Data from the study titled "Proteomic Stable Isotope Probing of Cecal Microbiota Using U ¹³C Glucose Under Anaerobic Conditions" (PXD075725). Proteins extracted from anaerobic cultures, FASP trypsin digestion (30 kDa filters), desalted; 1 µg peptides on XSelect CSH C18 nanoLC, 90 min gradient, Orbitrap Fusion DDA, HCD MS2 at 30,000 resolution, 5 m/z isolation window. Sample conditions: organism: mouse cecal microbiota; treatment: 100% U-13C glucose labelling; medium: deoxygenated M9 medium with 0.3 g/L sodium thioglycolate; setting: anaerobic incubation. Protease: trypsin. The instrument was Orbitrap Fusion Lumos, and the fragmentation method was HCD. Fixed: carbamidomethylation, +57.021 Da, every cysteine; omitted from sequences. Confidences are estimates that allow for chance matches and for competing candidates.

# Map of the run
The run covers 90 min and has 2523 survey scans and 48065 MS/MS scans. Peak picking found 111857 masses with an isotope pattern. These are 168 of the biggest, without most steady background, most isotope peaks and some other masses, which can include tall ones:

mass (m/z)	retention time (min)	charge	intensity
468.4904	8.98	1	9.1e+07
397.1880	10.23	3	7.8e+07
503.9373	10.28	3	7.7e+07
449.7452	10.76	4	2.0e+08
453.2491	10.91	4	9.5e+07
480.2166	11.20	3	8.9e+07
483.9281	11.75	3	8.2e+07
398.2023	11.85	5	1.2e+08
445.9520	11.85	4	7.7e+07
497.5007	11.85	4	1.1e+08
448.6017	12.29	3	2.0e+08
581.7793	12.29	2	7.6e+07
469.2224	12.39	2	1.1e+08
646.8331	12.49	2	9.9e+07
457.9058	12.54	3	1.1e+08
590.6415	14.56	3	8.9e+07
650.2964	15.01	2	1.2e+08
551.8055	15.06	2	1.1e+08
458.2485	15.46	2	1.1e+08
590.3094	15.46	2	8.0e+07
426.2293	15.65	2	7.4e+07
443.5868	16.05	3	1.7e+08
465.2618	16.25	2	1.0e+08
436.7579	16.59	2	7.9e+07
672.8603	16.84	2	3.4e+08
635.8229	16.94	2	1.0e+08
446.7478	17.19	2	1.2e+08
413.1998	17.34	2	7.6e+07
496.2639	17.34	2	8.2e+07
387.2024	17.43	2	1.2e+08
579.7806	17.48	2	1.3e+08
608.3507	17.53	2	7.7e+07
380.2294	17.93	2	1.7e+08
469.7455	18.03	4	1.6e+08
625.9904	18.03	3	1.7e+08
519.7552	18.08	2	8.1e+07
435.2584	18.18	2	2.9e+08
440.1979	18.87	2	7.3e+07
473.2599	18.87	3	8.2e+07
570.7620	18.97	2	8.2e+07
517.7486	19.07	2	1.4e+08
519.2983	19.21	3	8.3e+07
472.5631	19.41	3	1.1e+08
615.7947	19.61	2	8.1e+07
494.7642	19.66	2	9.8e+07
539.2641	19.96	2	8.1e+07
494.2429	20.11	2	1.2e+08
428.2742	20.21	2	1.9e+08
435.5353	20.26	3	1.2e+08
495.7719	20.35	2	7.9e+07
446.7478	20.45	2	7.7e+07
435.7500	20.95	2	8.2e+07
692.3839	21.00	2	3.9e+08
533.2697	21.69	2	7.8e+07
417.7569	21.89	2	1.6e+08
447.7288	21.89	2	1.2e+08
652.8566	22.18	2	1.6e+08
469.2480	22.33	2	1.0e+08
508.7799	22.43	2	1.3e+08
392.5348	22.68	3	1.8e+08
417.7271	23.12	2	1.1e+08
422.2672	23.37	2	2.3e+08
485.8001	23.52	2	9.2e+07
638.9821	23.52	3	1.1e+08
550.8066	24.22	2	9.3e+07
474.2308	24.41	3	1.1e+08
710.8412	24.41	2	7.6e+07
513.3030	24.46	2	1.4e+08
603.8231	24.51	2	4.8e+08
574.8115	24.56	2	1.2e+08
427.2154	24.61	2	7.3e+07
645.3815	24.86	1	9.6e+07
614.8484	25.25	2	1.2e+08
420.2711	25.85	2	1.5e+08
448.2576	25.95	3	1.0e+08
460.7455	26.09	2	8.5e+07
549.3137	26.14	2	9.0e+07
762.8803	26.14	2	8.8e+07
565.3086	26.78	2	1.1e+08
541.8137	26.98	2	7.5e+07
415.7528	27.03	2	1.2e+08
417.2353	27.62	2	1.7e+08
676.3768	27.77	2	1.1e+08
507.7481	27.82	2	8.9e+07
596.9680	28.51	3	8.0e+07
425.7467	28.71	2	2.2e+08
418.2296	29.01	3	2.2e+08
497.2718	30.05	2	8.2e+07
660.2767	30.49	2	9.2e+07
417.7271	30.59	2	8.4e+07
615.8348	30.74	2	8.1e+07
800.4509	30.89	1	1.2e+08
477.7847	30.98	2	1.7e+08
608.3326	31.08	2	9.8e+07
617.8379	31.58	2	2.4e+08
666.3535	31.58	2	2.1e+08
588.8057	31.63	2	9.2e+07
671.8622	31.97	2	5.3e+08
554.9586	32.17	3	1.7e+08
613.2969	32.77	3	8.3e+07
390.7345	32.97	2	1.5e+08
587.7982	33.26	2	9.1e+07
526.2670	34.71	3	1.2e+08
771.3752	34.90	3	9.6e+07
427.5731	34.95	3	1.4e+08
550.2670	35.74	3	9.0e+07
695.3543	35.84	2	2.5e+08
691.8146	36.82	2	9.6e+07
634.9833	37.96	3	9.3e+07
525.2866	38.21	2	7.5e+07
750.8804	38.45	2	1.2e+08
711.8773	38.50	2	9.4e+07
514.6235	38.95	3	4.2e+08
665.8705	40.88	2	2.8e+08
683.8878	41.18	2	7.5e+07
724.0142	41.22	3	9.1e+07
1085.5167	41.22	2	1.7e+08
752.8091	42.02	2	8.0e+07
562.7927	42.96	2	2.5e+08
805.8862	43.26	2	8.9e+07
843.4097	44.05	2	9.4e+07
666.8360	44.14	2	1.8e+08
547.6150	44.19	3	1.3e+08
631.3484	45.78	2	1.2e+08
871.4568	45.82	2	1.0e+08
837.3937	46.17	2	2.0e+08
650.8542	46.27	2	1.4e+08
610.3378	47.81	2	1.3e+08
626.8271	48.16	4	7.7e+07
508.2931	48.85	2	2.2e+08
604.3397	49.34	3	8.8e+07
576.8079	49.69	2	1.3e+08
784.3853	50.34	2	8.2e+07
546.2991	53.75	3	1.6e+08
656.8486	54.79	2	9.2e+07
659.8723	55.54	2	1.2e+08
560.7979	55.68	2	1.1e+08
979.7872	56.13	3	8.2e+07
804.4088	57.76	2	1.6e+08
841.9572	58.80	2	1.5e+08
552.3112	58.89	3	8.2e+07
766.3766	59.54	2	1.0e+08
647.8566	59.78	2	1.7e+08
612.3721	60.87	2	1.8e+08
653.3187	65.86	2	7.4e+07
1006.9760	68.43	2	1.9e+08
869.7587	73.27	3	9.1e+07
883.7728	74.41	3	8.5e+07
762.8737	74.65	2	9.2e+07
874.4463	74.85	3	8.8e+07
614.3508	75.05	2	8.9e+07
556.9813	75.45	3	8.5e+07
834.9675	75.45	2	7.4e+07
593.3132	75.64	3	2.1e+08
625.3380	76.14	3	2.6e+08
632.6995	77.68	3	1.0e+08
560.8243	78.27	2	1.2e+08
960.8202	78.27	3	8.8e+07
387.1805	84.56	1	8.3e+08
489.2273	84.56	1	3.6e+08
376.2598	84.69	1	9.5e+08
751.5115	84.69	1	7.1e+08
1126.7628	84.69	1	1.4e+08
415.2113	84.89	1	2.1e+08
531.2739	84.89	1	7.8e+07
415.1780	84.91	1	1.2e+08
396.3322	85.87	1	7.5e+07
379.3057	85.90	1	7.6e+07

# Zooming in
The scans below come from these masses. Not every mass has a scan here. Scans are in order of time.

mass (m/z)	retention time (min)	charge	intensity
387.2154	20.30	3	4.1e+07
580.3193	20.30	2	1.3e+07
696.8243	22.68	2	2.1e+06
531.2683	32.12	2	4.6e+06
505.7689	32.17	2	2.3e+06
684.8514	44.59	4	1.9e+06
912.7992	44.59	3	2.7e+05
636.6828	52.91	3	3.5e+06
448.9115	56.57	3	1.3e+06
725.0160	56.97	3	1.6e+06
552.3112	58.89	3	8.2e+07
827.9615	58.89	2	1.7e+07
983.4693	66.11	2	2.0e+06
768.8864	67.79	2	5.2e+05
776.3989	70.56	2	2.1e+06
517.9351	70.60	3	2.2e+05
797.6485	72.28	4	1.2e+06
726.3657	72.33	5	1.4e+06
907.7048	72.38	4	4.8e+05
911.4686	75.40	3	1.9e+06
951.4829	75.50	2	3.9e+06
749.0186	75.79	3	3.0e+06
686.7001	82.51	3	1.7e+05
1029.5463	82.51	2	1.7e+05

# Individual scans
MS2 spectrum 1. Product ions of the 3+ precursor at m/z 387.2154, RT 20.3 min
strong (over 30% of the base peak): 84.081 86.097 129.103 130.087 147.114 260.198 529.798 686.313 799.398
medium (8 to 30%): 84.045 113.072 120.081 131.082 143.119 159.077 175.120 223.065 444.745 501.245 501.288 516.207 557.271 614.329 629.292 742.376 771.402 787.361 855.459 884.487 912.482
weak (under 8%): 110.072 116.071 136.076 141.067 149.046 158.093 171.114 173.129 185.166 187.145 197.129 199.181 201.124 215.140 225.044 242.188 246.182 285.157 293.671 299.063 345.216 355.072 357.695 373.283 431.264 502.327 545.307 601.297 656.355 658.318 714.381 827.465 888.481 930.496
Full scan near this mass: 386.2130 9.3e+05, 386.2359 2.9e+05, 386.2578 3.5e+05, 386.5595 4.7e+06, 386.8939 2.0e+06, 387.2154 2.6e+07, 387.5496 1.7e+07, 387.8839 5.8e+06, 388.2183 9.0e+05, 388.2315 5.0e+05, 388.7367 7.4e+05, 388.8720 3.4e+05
Peak identities: 86.097 = immonium L/I | 147.114 = y1 | 529.798 = y9++ | 130.087 = y1-NH3 | 129.103 = y1-H2O | 84.081 = immonium K-NH3 | 260.198 = y2 | 84.045 = immonium E-H2O | 131.082 = a2 | 444.745 = y7++ | 501.288 = y8++ | 143.119 = int. GI-CO | 159.077 = b2 | 516.207 = int. DRDE | 787.361 = b7 | 658.318 = b6 | 187.145 = y3++ | 242.188 = y2-H2O | 373.283 = y3 | 141.067 = b2-H2O | 502.327 = y4 | 171.114 = int. GI | 888.481 = y7
ID: TGIDRDELLK (99%)

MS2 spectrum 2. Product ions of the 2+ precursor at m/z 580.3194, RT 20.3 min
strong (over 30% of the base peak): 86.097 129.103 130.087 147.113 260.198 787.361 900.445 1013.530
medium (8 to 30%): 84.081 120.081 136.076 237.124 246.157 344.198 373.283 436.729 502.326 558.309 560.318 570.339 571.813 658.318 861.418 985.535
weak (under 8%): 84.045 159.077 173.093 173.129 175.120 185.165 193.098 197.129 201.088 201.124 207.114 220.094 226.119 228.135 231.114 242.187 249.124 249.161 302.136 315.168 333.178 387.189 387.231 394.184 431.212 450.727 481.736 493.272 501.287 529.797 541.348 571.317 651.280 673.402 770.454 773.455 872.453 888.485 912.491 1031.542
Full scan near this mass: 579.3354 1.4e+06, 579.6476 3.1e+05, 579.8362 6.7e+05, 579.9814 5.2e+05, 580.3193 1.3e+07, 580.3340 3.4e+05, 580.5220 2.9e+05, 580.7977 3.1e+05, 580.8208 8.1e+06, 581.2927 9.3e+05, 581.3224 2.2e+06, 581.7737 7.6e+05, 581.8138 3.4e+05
The same neutral mass as scan 1, at another charge and at about the same time. Recurring here: that scan's b7, y1, y2, y3, y4, y7, y8++ and y9++.
Peak identities: 147.113 = y1 | 129.103 = y1-H2O | 900.445 = b8 | 86.097 = immonium L/I | 1013.530 = b9 | 130.087 = y1-NH3 | 260.198 = y2 | 787.361 = b7 | 84.081 = immonium K-NH3 | 658.318 = b6 | 502.326 = y4 | 571.813 = prec-NH3++ | 373.283 = y3 | 985.535 = a9 | 571.317 = prec-H2O++ | 529.797 = y9++ | 450.727 = b8++ | 888.485 = y7 | 773.455 = y6 | 387.189 = b4 | 872.453 = a8 | 242.187 = y2-H2O | 394.184 = b7++ | 159.077 = b2 | 387.231 = y6++ | 84.045 = immonium E-H2O | 501.287 = y8++
ID: TGIDRDELLK (99%)

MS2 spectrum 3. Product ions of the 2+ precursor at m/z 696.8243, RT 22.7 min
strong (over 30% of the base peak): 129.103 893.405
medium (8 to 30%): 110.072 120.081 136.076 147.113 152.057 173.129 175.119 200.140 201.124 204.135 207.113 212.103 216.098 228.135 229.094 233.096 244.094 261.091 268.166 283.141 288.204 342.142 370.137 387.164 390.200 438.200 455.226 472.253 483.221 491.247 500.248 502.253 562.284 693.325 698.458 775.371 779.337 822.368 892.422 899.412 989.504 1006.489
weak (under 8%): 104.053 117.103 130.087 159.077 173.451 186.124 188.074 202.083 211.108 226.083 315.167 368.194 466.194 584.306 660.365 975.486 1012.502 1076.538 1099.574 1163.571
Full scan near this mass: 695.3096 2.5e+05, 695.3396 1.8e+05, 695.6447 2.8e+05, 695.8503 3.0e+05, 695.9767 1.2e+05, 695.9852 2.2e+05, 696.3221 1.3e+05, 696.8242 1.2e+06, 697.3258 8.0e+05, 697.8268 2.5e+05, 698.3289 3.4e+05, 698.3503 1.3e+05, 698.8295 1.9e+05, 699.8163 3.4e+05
Peak identities: 893.405 = y9 | 129.103 = y1-H2O | 387.164 = b4 | 822.368 = y8 | 693.325 = y7 | 491.247 = y5 | 390.200 = y4 | 500.248 = b5 | 562.284 = y6 | 370.137 = b4-NH3 | 1006.489 = y10 | 147.113 = y1 | 204.135 = y2 | 472.253 = a5 | 483.221 = b5-NH3 | 244.094 = int. GEG | 438.200 = y9-H2O++ | 315.167 = y3-H2O | 104.053 = immonium M | 130.087 = y1-NH3 | 186.124 = y2-H2O | 159.077 = b2 | 226.083 = int. GEG-H2O
ID: ASNNIAEMATGEGK (99%)

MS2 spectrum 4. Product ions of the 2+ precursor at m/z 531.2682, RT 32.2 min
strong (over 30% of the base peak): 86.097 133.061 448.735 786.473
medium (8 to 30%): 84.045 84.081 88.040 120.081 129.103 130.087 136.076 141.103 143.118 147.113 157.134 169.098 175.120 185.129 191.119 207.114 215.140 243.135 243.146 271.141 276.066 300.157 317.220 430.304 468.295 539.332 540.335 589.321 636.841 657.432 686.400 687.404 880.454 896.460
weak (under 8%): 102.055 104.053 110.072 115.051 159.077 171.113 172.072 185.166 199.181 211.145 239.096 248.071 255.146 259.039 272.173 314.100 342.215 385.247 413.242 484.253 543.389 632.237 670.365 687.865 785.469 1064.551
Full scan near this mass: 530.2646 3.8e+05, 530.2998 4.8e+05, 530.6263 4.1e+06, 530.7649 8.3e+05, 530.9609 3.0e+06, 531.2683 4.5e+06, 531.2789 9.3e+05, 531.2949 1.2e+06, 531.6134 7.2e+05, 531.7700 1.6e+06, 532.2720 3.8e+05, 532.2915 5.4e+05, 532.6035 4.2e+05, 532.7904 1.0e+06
Peak identities: 86.097 = immonium L/I | 786.473 = y7 | 129.103 = y1-H2O | 317.220 = y3 | 147.113 = y1 | 657.432 = y6 | 276.066 = b2 | 430.304 = y4 | 130.087 = y1-NH3 | 88.040 = a1 | 84.081 = immonium K-NH3 | 84.045 = immonium E-H2O | 102.055 = immonium E | 248.071 = a2 | 543.389 = y5 | 632.237 = b5
ID: DCENIIGIK (99%)

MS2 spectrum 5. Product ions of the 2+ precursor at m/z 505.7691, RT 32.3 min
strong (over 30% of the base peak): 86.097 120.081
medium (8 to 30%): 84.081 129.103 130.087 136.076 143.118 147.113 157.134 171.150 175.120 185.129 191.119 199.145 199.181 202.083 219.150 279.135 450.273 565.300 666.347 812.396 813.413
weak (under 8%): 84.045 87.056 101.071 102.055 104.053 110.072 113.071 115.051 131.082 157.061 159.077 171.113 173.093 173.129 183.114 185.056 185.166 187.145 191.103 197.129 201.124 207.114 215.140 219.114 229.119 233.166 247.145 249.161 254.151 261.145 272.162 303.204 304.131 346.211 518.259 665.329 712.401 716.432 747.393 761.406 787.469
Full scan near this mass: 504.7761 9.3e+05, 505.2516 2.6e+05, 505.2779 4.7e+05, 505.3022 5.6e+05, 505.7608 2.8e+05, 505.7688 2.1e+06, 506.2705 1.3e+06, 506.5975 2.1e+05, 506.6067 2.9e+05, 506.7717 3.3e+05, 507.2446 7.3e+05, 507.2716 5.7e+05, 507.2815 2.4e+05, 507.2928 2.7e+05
Peak identities: 120.081 = immonium F | 171.150 = a2 | 129.103 = y1-H2O | 147.113 = y1 | 812.396 = y8 | 84.081 = immonium K-NH3 | 199.145 = b2 | 130.087 = y1-NH3 | 518.259 = y6 | 665.329 = b6 | 201.124 = y2-NH3 | 272.162 = y3-NH3 | 346.211 = b3
ID: VVFFGDGAAK (99%)

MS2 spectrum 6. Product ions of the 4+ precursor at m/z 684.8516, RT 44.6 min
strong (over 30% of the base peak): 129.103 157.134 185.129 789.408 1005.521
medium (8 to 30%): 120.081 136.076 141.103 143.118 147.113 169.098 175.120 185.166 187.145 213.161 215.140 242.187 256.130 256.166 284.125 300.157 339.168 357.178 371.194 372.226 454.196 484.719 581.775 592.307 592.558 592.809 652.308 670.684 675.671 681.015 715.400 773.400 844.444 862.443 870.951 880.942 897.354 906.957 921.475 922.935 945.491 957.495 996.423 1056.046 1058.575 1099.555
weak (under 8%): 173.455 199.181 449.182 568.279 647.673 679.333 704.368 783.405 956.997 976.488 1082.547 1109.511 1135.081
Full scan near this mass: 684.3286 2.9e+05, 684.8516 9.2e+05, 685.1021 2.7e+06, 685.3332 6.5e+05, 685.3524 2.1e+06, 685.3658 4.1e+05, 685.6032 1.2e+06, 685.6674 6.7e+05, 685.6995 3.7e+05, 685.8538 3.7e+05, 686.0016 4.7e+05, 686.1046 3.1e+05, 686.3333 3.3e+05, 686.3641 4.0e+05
Peak identities: 1005.521 = y18++ | 157.134 = a2 | 789.408 = y22+++ | 185.129 = b2 | 136.076 = immonium Y | 1099.555 = y20++ | 371.194 = b4 | 670.684 = y18+++ | 120.081 = immonium F | 169.098 = int. PA | 357.178 = int. PAST | 862.443 = y7 | 1056.046 = y19++ | 256.166 = b3 | 175.120 = y1 | 141.103 = int. PA-CO | 284.125 = int. ADP | 921.475 = y16++ | 652.308 = y5 | 256.130 = int. PAS | 957.495 = y17++ iso1 | 870.951 = y15++ | 300.157 = int. LAD | 1135.081 = y21++ | 704.368 = y19+++ | 956.997 = y17++ | 976.488 = y8
ID: ALADPASTPATFGRPGHINPLYAQDR (99%)

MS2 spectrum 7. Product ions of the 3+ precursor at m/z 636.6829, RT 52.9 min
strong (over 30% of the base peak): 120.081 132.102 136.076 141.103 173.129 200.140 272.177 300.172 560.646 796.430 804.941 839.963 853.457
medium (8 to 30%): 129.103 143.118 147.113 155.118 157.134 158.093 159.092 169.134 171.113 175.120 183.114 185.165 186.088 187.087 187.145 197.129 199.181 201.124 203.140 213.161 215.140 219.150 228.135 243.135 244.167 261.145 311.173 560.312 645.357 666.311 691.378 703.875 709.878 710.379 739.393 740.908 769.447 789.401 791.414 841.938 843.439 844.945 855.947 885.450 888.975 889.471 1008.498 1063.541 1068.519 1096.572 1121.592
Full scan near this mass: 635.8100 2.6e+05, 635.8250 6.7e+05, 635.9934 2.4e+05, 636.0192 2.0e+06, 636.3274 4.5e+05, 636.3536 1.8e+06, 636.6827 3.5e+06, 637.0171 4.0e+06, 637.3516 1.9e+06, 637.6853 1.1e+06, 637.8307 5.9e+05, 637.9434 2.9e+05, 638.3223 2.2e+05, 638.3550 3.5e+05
Peak identities: nothing assigned
ID: no peptide assigned

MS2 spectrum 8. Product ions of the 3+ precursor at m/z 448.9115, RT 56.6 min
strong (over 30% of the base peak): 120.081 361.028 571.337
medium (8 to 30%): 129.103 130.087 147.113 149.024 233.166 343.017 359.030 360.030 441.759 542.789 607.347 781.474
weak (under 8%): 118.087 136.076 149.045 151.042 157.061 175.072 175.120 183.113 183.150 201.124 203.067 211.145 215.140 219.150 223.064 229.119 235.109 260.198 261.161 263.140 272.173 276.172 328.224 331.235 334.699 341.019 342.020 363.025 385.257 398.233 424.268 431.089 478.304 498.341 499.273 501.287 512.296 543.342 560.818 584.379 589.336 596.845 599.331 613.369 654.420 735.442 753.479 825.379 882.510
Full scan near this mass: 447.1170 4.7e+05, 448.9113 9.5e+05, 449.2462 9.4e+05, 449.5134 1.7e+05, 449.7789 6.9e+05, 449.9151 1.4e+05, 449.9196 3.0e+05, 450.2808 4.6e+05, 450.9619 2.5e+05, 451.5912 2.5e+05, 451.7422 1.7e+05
Peak identities: 120.081 = immonium F | 233.166 = a2 | 129.103 = y1-H2O | 542.789 = y9++ | 147.113 = y1 | 441.759 = y7++ | 607.347 = y5 | 130.087 = y1-NH3 | 599.331 = y10++ | 735.442 = y6 | 201.124 = int. LS | 261.161 = b2 | 260.198 = y2 | 478.304 = y4 | 882.510 = y7 | 589.336 = y5-H2O | 203.067 = int. SD | 276.172 = int. FK | 183.113 = int. LS-H2O | 499.273 = y8++ | 175.072 = int. SD-CO | 331.235 = y3
ID: FLSDFKEFALK (99%)

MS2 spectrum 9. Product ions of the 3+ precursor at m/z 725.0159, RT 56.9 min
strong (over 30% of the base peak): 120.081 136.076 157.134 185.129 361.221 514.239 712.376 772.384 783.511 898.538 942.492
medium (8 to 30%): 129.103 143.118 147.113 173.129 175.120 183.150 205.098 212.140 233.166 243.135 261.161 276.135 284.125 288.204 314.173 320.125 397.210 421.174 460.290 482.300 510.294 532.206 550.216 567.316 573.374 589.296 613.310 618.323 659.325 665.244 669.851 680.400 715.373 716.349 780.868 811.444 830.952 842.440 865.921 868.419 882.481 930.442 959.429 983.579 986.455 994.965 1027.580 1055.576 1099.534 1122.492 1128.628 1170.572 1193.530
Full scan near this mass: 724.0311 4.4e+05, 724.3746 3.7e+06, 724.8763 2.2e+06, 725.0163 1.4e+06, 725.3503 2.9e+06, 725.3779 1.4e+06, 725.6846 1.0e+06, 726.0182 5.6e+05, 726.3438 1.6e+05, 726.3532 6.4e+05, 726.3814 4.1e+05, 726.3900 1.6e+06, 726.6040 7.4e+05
Peak identities: 157.134 = a2 | 120.081 = immonium F | 185.129 = b2 | 712.376 = y6 | 514.239 = y4 | 865.921 = y16++ | 780.868 = y14++ | 1099.534 = y10 | 175.120 = y1 | 994.965 = y18++ | 930.442 = y17++ | 1170.572 = y11 | 716.349 = y13++ | 811.444 = y7 | 314.173 = b3 | 659.325 = y12++ | 276.135 = int. FAG | 986.455 = b9-NH3 | 882.481 = y8
ID: ALEEGLENFAGCAVVVSHDR (99%)
Looks chimeric with: FGDTEDPLLVSVR (2+), giving 205.098 = b2 | 320.125 = b3 | 361.221 = y3 | 421.174 = b4 | 460.290 = y4 | 550.216 = b5 | 573.374 = y5 | 665.244 = b6 | 783.511 = y7 | 898.538 = y8 | 1027.580 = y9 | 1128.628 = y10

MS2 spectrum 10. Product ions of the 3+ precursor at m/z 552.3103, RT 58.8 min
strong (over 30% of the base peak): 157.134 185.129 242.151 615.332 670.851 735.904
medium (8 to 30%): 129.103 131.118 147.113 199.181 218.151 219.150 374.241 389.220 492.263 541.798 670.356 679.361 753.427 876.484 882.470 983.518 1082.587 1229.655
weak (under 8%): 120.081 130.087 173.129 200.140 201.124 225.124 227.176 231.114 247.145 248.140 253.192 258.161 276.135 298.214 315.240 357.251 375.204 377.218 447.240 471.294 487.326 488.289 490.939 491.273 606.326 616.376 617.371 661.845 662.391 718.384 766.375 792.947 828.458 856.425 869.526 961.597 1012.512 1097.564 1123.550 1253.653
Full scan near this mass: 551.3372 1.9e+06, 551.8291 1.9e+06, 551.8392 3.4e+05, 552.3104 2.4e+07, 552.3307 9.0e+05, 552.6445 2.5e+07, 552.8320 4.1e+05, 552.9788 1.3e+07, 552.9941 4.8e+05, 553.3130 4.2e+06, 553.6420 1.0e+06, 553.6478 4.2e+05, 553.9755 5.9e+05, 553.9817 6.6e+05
Peak identities: 157.134 = a2 | 615.332 = y11++ | 670.851 = y12-NH3++ | 735.904 = y13++ | 185.129 = b2 | 242.151 = int. LQ | 983.518 = y9 | 679.361 = y12++ | 670.356 = y12-H2O++ | 492.263 = y9++ | 218.151 = y2 | 199.181 = int. LL-CO | 541.798 = y10++ | 753.427 = y7 | 1082.587 = y10 | 1229.655 = y11 | 147.113 = y1 | 389.220 = int. LQF | 219.150 = int. FV-CO | 374.241 = y4 | 129.103 = y1-H2O | 882.470 = y8 | 298.214 = b3 | 487.326 = y5 | 120.081 = immonium F | 130.087 = y1-NH3 | 248.140 = int. QF-CO | 276.135 = int. QF | 377.218 = y7++ | 227.176 = int. LL | 247.145 = int. FV | 491.273 = y13+++ iso1 | 375.204 = int. QFV | 490.939 = y13+++ | 201.124 = y2-NH3 | 200.140 = y2-H2O | 488.289 = int. LQFV | 606.326 = y11-H2O++
ID: ALLQFVTEHEIGVAK (99%)

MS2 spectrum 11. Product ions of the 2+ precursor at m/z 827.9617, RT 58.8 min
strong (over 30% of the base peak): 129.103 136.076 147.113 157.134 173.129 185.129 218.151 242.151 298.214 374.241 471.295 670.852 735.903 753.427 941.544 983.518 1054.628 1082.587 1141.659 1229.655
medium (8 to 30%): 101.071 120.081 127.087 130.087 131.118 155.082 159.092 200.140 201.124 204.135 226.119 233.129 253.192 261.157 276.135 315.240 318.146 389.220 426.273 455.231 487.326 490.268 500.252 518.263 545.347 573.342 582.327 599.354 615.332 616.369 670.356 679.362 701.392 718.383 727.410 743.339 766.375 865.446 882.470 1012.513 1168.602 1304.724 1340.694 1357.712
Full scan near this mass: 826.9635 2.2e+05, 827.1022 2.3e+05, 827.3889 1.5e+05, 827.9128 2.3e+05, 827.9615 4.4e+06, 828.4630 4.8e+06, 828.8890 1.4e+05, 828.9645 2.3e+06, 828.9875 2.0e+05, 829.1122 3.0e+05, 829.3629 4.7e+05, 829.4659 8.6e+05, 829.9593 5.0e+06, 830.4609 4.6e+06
Same neutral mass as scan 10, at another charge and at about the same time. The peaks in common include that scan's y7, y8, y9, y10, y11, y11++, y12++ and y13++.
Peak identities: 983.518 = y9 | 185.129 = b2 | 157.134 = a2 | 242.151 = int. LQ | 1229.655 = y11 | 1082.587 = y10 | 218.151 = y2 | 374.241 = y4 | 298.214 = b3 | 753.427 = y7 | 129.103 = y1-H2O | 147.113 = y1 | 670.852 = y12-NH3++ | 735.903 = y13++ | 487.326 = y5 | 426.273 = b4 | 573.342 = b5 | 882.470 = y8 | 616.369 = y6 | 130.087 = y1-NH3 | 120.081 = immonium F | 670.356 = y12-H2O++ | 1357.712 = y12 | 389.220 = int. LQF | 679.362 = y12++ | 1340.694 = y12-NH3 | 101.071 = immonium Q | 615.332 = y11++ | 201.124 = y2-NH3 | 1168.602 = b10 | 200.140 = y2-H2O | 276.135 = int. QF | 865.446 = y8-NH3 | 545.347 = a5
ID: ALLQFVTEHEIGVAK (99%)

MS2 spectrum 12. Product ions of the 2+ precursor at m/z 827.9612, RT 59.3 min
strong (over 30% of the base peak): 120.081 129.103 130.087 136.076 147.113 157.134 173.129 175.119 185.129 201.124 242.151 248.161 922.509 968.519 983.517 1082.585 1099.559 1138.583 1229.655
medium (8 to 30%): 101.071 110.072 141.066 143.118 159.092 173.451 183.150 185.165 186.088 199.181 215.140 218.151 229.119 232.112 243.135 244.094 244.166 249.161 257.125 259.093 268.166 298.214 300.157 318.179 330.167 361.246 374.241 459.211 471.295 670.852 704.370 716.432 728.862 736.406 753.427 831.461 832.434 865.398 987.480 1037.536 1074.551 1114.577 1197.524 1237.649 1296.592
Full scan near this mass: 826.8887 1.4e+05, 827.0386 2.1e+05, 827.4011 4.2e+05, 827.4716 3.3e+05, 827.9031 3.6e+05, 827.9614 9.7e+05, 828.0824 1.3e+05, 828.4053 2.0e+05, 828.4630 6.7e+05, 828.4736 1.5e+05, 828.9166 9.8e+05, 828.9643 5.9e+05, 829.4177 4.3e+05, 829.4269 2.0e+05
Same precursor as scan 11 and at about the same time. The peaks in common include scan 11's b3, y1, y2, y4, y7, y9, y10 and y11.
Peak identities: 129.103 = y1-H2O | 201.124 = y2-NH3 | 120.081 = immonium F | 147.113 = y1 | 185.129 = b2 | 157.134 = a2 | 983.517 = y9 | 1082.585 = y10 | 1229.655 = y11 | 130.087 = y1-NH3 | 218.151 = y2 | 298.214 = b3 | 110.072 = immonium H | 670.852 = y12-NH3++ | 374.241 = y4 | 300.157 = int. EIG | 753.427 = y7 | 101.071 = immonium Q | 736.406 = y7-NH3
ID: ALLQFVTEHEIGVAK (99%)
Looks chimeric with: TVEEVMHDAANVLTK (2+), giving 248.161 = y2 | 330.167 = b3 | 361.246 = y3 | 459.211 = b4 | 716.432 = y7 | 831.461 = y8 | 968.519 = y9 | 1099.559 = y10 | 1197.524 = b11 | 1296.592 = b12

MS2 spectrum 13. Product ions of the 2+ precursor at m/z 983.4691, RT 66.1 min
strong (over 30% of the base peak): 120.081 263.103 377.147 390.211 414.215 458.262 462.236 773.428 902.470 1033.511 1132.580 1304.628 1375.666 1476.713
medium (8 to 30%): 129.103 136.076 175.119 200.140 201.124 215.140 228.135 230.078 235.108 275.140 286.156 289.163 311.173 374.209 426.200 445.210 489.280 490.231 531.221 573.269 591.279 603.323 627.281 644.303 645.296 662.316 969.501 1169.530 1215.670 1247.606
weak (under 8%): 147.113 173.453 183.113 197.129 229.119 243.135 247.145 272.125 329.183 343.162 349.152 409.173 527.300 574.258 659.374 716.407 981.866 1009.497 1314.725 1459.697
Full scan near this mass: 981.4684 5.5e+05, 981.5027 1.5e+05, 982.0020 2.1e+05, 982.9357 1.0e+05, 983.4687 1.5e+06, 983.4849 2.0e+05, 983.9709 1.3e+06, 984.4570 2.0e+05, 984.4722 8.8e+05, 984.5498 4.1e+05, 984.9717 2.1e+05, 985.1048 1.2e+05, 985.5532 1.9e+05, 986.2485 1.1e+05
Peak identities: nothing assigned
ID: no confident match

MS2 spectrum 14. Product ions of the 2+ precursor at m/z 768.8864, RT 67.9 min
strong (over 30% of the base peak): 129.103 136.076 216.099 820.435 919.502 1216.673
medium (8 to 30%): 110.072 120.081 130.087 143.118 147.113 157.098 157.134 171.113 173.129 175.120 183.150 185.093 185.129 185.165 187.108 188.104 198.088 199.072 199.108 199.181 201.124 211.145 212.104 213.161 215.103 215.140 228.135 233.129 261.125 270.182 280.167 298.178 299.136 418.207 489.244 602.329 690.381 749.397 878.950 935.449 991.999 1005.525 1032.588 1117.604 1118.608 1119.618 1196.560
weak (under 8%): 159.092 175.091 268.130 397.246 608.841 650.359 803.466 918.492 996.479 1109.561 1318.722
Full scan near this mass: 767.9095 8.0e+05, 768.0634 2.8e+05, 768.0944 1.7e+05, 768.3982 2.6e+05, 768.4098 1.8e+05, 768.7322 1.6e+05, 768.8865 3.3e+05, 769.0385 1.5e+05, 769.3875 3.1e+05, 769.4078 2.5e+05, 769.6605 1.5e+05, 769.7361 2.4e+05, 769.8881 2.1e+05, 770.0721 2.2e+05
Peak identities: 129.103 = a2 | 175.120 = y1 | 120.081 = immonium F | 602.329 = b6 | 935.449 = y8 | 270.182 = b3 | 1196.560 = y10 | 157.098 = b2
ID: GVIANFNAAEMMIR (90%)

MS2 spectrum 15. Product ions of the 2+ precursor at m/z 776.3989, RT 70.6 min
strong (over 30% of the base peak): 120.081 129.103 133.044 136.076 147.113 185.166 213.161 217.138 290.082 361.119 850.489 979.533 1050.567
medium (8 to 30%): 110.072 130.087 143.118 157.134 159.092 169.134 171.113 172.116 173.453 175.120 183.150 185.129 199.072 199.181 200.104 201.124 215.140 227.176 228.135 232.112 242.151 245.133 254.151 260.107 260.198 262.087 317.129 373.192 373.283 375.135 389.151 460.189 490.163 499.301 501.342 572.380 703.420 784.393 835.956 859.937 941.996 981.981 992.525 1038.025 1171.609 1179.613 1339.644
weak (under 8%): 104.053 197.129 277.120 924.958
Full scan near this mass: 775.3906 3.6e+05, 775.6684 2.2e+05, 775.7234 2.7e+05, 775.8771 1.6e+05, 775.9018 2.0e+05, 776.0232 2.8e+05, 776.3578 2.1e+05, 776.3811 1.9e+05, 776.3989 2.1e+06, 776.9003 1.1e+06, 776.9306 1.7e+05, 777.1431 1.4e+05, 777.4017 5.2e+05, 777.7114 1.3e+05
Peak identities: 185.166 = a2 | 133.044 = immonium C(cam) | 290.082 = int. CE | 1050.567 = y9 | 213.161 = b2 | 361.119 = int. CEA | 129.103 = y1-H2O | 850.489 = y7 | 120.081 = immonium F | 979.533 = y8 | 147.113 = y1 | 572.380 = y5 | 232.112 = int. VC-CO | 262.087 = int. CE-CO | 703.420 = y6 | 1179.613 = y10 | 1339.644 = y11 | 260.107 = int. VC | 260.198 = y2 | 373.192 = b3 | 130.087 = y1-NH3 | 501.342 = y4 | 490.163 = int. CEAE | 373.283 = y3 | 199.181 = int. II-CO | 389.151 = int. VCE | 200.104 = int. AQ | 227.176 = int. II | 460.189 = int. VCEA | 242.151 = int. QI | 104.053 = immonium M | 277.120 = int. EF
ID: IVCEAEFMAQIIK (99%)

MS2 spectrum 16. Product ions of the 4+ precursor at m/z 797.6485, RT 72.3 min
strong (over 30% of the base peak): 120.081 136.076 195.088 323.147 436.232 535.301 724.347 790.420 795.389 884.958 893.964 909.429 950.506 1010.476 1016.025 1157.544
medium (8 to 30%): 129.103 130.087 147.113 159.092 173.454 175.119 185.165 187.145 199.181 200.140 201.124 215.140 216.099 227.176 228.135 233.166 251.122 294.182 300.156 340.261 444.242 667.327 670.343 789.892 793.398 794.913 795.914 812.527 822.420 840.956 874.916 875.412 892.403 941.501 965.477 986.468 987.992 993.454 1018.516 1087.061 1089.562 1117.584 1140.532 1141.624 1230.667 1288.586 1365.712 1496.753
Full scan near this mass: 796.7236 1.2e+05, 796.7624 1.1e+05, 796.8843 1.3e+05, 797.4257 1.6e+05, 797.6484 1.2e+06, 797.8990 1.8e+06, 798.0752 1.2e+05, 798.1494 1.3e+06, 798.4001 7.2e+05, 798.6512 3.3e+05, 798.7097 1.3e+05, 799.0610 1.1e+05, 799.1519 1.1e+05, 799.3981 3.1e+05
Peak identities: 724.347 = y6 | 535.301 = b5 | 120.081 = immonium F | 909.429 = y8 | 950.506 = b18++ | 1010.476 = y9 | 884.958 = b17-H2O++ | 795.389 = y7 | 436.232 = b4 | 1016.025 = b19++ | 790.420 = b8 | 195.088 = b2 | 893.964 = b17++ | 323.147 = b3 | 1157.544 = y10 | 129.103 = y1-H2O | 187.145 = int. TL-CO | 147.113 = y1 | 215.140 = int. TL | 294.182 = y2 | 993.454 = y9-NH3 | 667.327 = y5 | 1018.516 = b10 | 892.403 = y8-NH3 | 1230.667 = b12 | 965.477 = b27+++ | 216.099 = int. TN | 794.913 = b15++ | 444.242 = b9++ | 1117.584 = b11 | 1288.586 = y11 | 1089.562 = b20++ | 793.398 = prec-NH3++++ | 941.501 = b18-H2O++ | 130.087 = y1-NH3
ID: GHQIVPSAPMVIKDDPTLMFTNAGMNQFK (99%)

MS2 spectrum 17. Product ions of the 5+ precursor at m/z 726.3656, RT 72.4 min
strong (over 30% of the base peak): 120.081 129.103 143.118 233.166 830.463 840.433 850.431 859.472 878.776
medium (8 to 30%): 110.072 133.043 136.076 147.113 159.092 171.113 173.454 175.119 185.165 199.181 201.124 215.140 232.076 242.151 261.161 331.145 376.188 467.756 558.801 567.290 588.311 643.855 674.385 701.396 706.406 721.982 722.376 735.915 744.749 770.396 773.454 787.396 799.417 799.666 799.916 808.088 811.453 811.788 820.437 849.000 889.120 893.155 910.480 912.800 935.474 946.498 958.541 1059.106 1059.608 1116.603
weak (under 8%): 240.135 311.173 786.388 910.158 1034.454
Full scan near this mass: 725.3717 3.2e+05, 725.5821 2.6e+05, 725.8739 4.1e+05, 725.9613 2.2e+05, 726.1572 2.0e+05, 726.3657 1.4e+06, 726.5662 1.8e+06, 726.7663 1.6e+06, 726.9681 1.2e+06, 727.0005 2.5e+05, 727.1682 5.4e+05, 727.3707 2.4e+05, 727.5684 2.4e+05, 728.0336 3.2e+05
Peak identities: 143.118 = a2 | 859.472 = y25+++ | 830.463 = y24+++ | 558.801 = y10++ | 133.043 = immonium C(cam) | 893.155 = y26+++ | 706.406 = y20+++ | 171.113 = b2 | 331.145 = b3 | 811.788 = y23+++ iso1 | 946.498 = y27+++ | 1059.608 = y20++ iso1 | 1116.603 = y10 | 958.541 = y18-NH3++ | 643.855 = y12++ | 744.749 = y21+++ | 849.000 = y16++ | 1059.106 = y20++ | 811.453 = y23+++ | 110.072 = immonium H | 175.119 = y1 | 735.915 = y14++ | 242.151 = int. AIG
ID: GICASSGSACTSGSLDPSHVLLAIGLPHEIAHGSLR (90%)

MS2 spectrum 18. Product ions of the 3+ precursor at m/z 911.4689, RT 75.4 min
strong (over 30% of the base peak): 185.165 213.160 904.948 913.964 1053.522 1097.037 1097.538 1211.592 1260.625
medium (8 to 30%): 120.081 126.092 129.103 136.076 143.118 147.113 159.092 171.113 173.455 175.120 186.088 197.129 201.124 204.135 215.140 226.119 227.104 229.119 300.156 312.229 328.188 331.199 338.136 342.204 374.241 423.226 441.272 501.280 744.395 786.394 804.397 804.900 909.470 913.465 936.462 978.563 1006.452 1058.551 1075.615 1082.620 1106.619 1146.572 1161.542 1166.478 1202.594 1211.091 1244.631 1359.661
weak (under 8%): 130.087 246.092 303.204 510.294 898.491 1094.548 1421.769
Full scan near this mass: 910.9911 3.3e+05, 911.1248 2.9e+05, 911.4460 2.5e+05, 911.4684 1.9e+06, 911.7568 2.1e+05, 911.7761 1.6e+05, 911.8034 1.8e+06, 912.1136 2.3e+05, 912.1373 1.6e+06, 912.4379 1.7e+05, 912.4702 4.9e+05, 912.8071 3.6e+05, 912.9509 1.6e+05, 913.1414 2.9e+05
Peak identities: 1097.538 = y19++ iso1 | 213.160 = b2 | 185.165 = a2 | 1211.592 = y21++ iso1 | 1097.037 = y19++ | 1053.522 = y18++ | 1260.625 = y22++ | 1211.091 = y21++ | 1146.572 = y20++ | 136.076 = immonium Y | 331.199 = y3 | 129.103 = y1-H2O | 441.272 = b4 | 120.081 = immonium F | 147.113 = y1 | 312.229 = b3 | 159.092 = immonium W | 328.188 = int. VEV | 342.204 = int. LVE | 130.087 = y1-NH3
ID: VLVEVSPDFYRPTDVVNLWGDPSK (90%)

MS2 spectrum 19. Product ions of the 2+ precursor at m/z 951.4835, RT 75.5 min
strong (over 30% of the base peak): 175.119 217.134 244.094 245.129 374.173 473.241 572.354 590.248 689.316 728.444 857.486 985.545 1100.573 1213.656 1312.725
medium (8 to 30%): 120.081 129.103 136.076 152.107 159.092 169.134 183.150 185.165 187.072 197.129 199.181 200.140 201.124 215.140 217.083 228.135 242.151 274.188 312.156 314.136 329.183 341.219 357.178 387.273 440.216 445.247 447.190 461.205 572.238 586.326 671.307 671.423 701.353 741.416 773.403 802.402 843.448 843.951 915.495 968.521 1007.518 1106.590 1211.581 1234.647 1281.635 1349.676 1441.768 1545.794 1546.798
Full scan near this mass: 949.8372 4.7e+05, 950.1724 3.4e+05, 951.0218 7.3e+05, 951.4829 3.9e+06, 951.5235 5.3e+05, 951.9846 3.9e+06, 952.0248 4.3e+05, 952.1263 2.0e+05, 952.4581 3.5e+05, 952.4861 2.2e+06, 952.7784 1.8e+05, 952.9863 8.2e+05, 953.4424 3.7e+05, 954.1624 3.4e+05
Peak identities: 374.173 = int. PFE | 1213.656 = y11 | 1100.573 = y10 | 728.444 = y7 | 572.354 = y5 | 985.545 = y9 | 473.241 = int. PFEV | 217.134 = int. PF-CO | 175.119 = y1 | 245.129 = int. PF | 1312.725 = y12 | 244.094 = int. DQ | 689.316 = b6 | 590.248 = b5 | 857.486 = y8 | 120.081 = immonium F | 843.951 = y15++ iso1 | 843.448 = y15++ | 1441.768 = y13 | 387.273 = y3 | 274.188 = y2 | 701.353 = int. PFEVLD | 586.326 = int. PFEVL | 187.072 = int. EG | 802.402 = b7 | 968.521 = y9-NH3 | 217.083 = b2 | 461.205 = b4 | 314.136 = b3 | 671.307 = b6-H2O | 671.423 = y6 | 572.238 = b5-H2O | 341.219 = int. QLV | 357.178 = int. LDQ | 242.151 = int. QL
ID: TDPFEVLDQEGVGQLVR (99%)

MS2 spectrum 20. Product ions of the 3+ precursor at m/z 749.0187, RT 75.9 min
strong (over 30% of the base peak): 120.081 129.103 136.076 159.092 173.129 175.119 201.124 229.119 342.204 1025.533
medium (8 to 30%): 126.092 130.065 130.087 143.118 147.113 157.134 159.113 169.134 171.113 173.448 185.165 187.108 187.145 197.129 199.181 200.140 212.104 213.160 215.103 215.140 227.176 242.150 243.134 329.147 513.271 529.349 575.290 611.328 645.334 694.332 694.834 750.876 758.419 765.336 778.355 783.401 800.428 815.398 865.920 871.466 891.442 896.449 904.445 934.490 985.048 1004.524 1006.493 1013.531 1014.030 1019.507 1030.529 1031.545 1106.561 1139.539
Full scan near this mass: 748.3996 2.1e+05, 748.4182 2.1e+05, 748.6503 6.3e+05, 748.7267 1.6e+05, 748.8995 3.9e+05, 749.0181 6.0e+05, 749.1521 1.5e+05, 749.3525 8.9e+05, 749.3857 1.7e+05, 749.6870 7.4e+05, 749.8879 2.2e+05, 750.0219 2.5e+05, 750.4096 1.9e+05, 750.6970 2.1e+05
Peak identities: 120.081 = immonium F | 159.092 = immonium W | 175.119 = y1 | 865.920 = y14++ | 187.108 = a2 | 215.103 = b2 | 694.834 = y11++ iso1 | 815.398 = y13++ | 694.332 = y11++ | 329.147 = b3 | 1139.539 = y9 | 750.876 = y12++
ID: VDNWTEIFTGWNDQLNHR (99%)

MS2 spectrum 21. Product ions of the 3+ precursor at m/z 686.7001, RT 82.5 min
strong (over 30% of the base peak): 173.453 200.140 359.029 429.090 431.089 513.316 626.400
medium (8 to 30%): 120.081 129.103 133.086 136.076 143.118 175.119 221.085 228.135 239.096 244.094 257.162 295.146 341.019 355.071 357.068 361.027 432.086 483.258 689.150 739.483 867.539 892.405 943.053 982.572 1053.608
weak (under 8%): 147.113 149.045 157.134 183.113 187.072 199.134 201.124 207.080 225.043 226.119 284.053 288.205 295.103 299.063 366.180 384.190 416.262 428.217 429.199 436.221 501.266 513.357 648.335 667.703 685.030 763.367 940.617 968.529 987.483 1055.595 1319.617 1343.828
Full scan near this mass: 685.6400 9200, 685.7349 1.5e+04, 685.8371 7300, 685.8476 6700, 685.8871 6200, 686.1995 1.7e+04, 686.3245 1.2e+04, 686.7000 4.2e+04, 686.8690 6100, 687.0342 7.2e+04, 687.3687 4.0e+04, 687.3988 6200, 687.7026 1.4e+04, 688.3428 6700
Peak identities: 513.316 = y4 | 626.400 = y5 | 200.140 = a2 | 739.483 = y6 | 228.135 = b2 | 257.162 = y4++ | 982.572 = y8 | 120.081 = immonium F | 892.405 = b8 | 175.119 = y1 | 244.094 = int. DQ | 867.539 = y7 | 483.258 = b5-H2O | 1053.608 = y9 | 201.124 = int. LS | 384.190 = b4-H2O | 987.483 = b9-H2O | 183.113 = int. LS-H2O | 1319.617 = b12 | 416.262 = y3 | 288.205 = y2 | 648.335 = b6 | 429.199 = int. DELA | 501.266 = b5 | 226.119 = int. PQ | 187.072 = int. AD | 428.217 = int. LADQ | 763.367 = b7
ID: NLSSVFDELADQILPQLR (99%)

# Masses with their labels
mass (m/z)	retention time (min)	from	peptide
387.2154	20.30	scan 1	TGIDRDELLK
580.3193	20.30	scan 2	TGIDRDELLK
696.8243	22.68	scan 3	ASNNIAEMATGEGK
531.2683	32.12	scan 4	DCENIIGIK
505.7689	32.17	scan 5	VVFFGDGAAK
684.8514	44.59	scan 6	ALADPASTPATFGRPGHINPLYAQDR
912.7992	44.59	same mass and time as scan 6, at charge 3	ALADPASTPATFGRPGHINPLYAQDR
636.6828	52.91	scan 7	unknown
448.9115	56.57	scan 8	FLSDFKEFALK
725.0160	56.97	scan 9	ALEEGLENFAGCAVVVSHDR
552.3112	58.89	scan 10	ALLQFVTEHEIGVAK
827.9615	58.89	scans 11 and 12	ALLQFVTEHEIGVAK
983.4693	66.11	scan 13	unknown
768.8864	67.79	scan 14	GVIANFNAAEMMIR
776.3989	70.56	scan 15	IVCEAEFMAQIIK
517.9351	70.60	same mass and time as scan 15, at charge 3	IVCEAEFMAQIIK
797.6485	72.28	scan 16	GHQIVPSAPMVIKDDPTLMFTNAGMNQFK
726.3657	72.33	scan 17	GICASSGSACTSGSLDPSHVLLAIGLPHEIAHGSLR
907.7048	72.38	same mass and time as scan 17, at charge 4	GICASSGSACTSGSLDPSHVLLAIGLPHEIAHGSLR
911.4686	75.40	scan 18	VLVEVSPDFYRPTDVVNLWGDPSK
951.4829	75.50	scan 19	TDPFEVLDQEGVGQLVR
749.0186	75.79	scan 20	VDNWTEIFTGWNDQLNHR
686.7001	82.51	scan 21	NLSSVFDELADQILPQLR
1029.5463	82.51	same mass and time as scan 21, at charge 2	NLSSVFDELADQILPQLR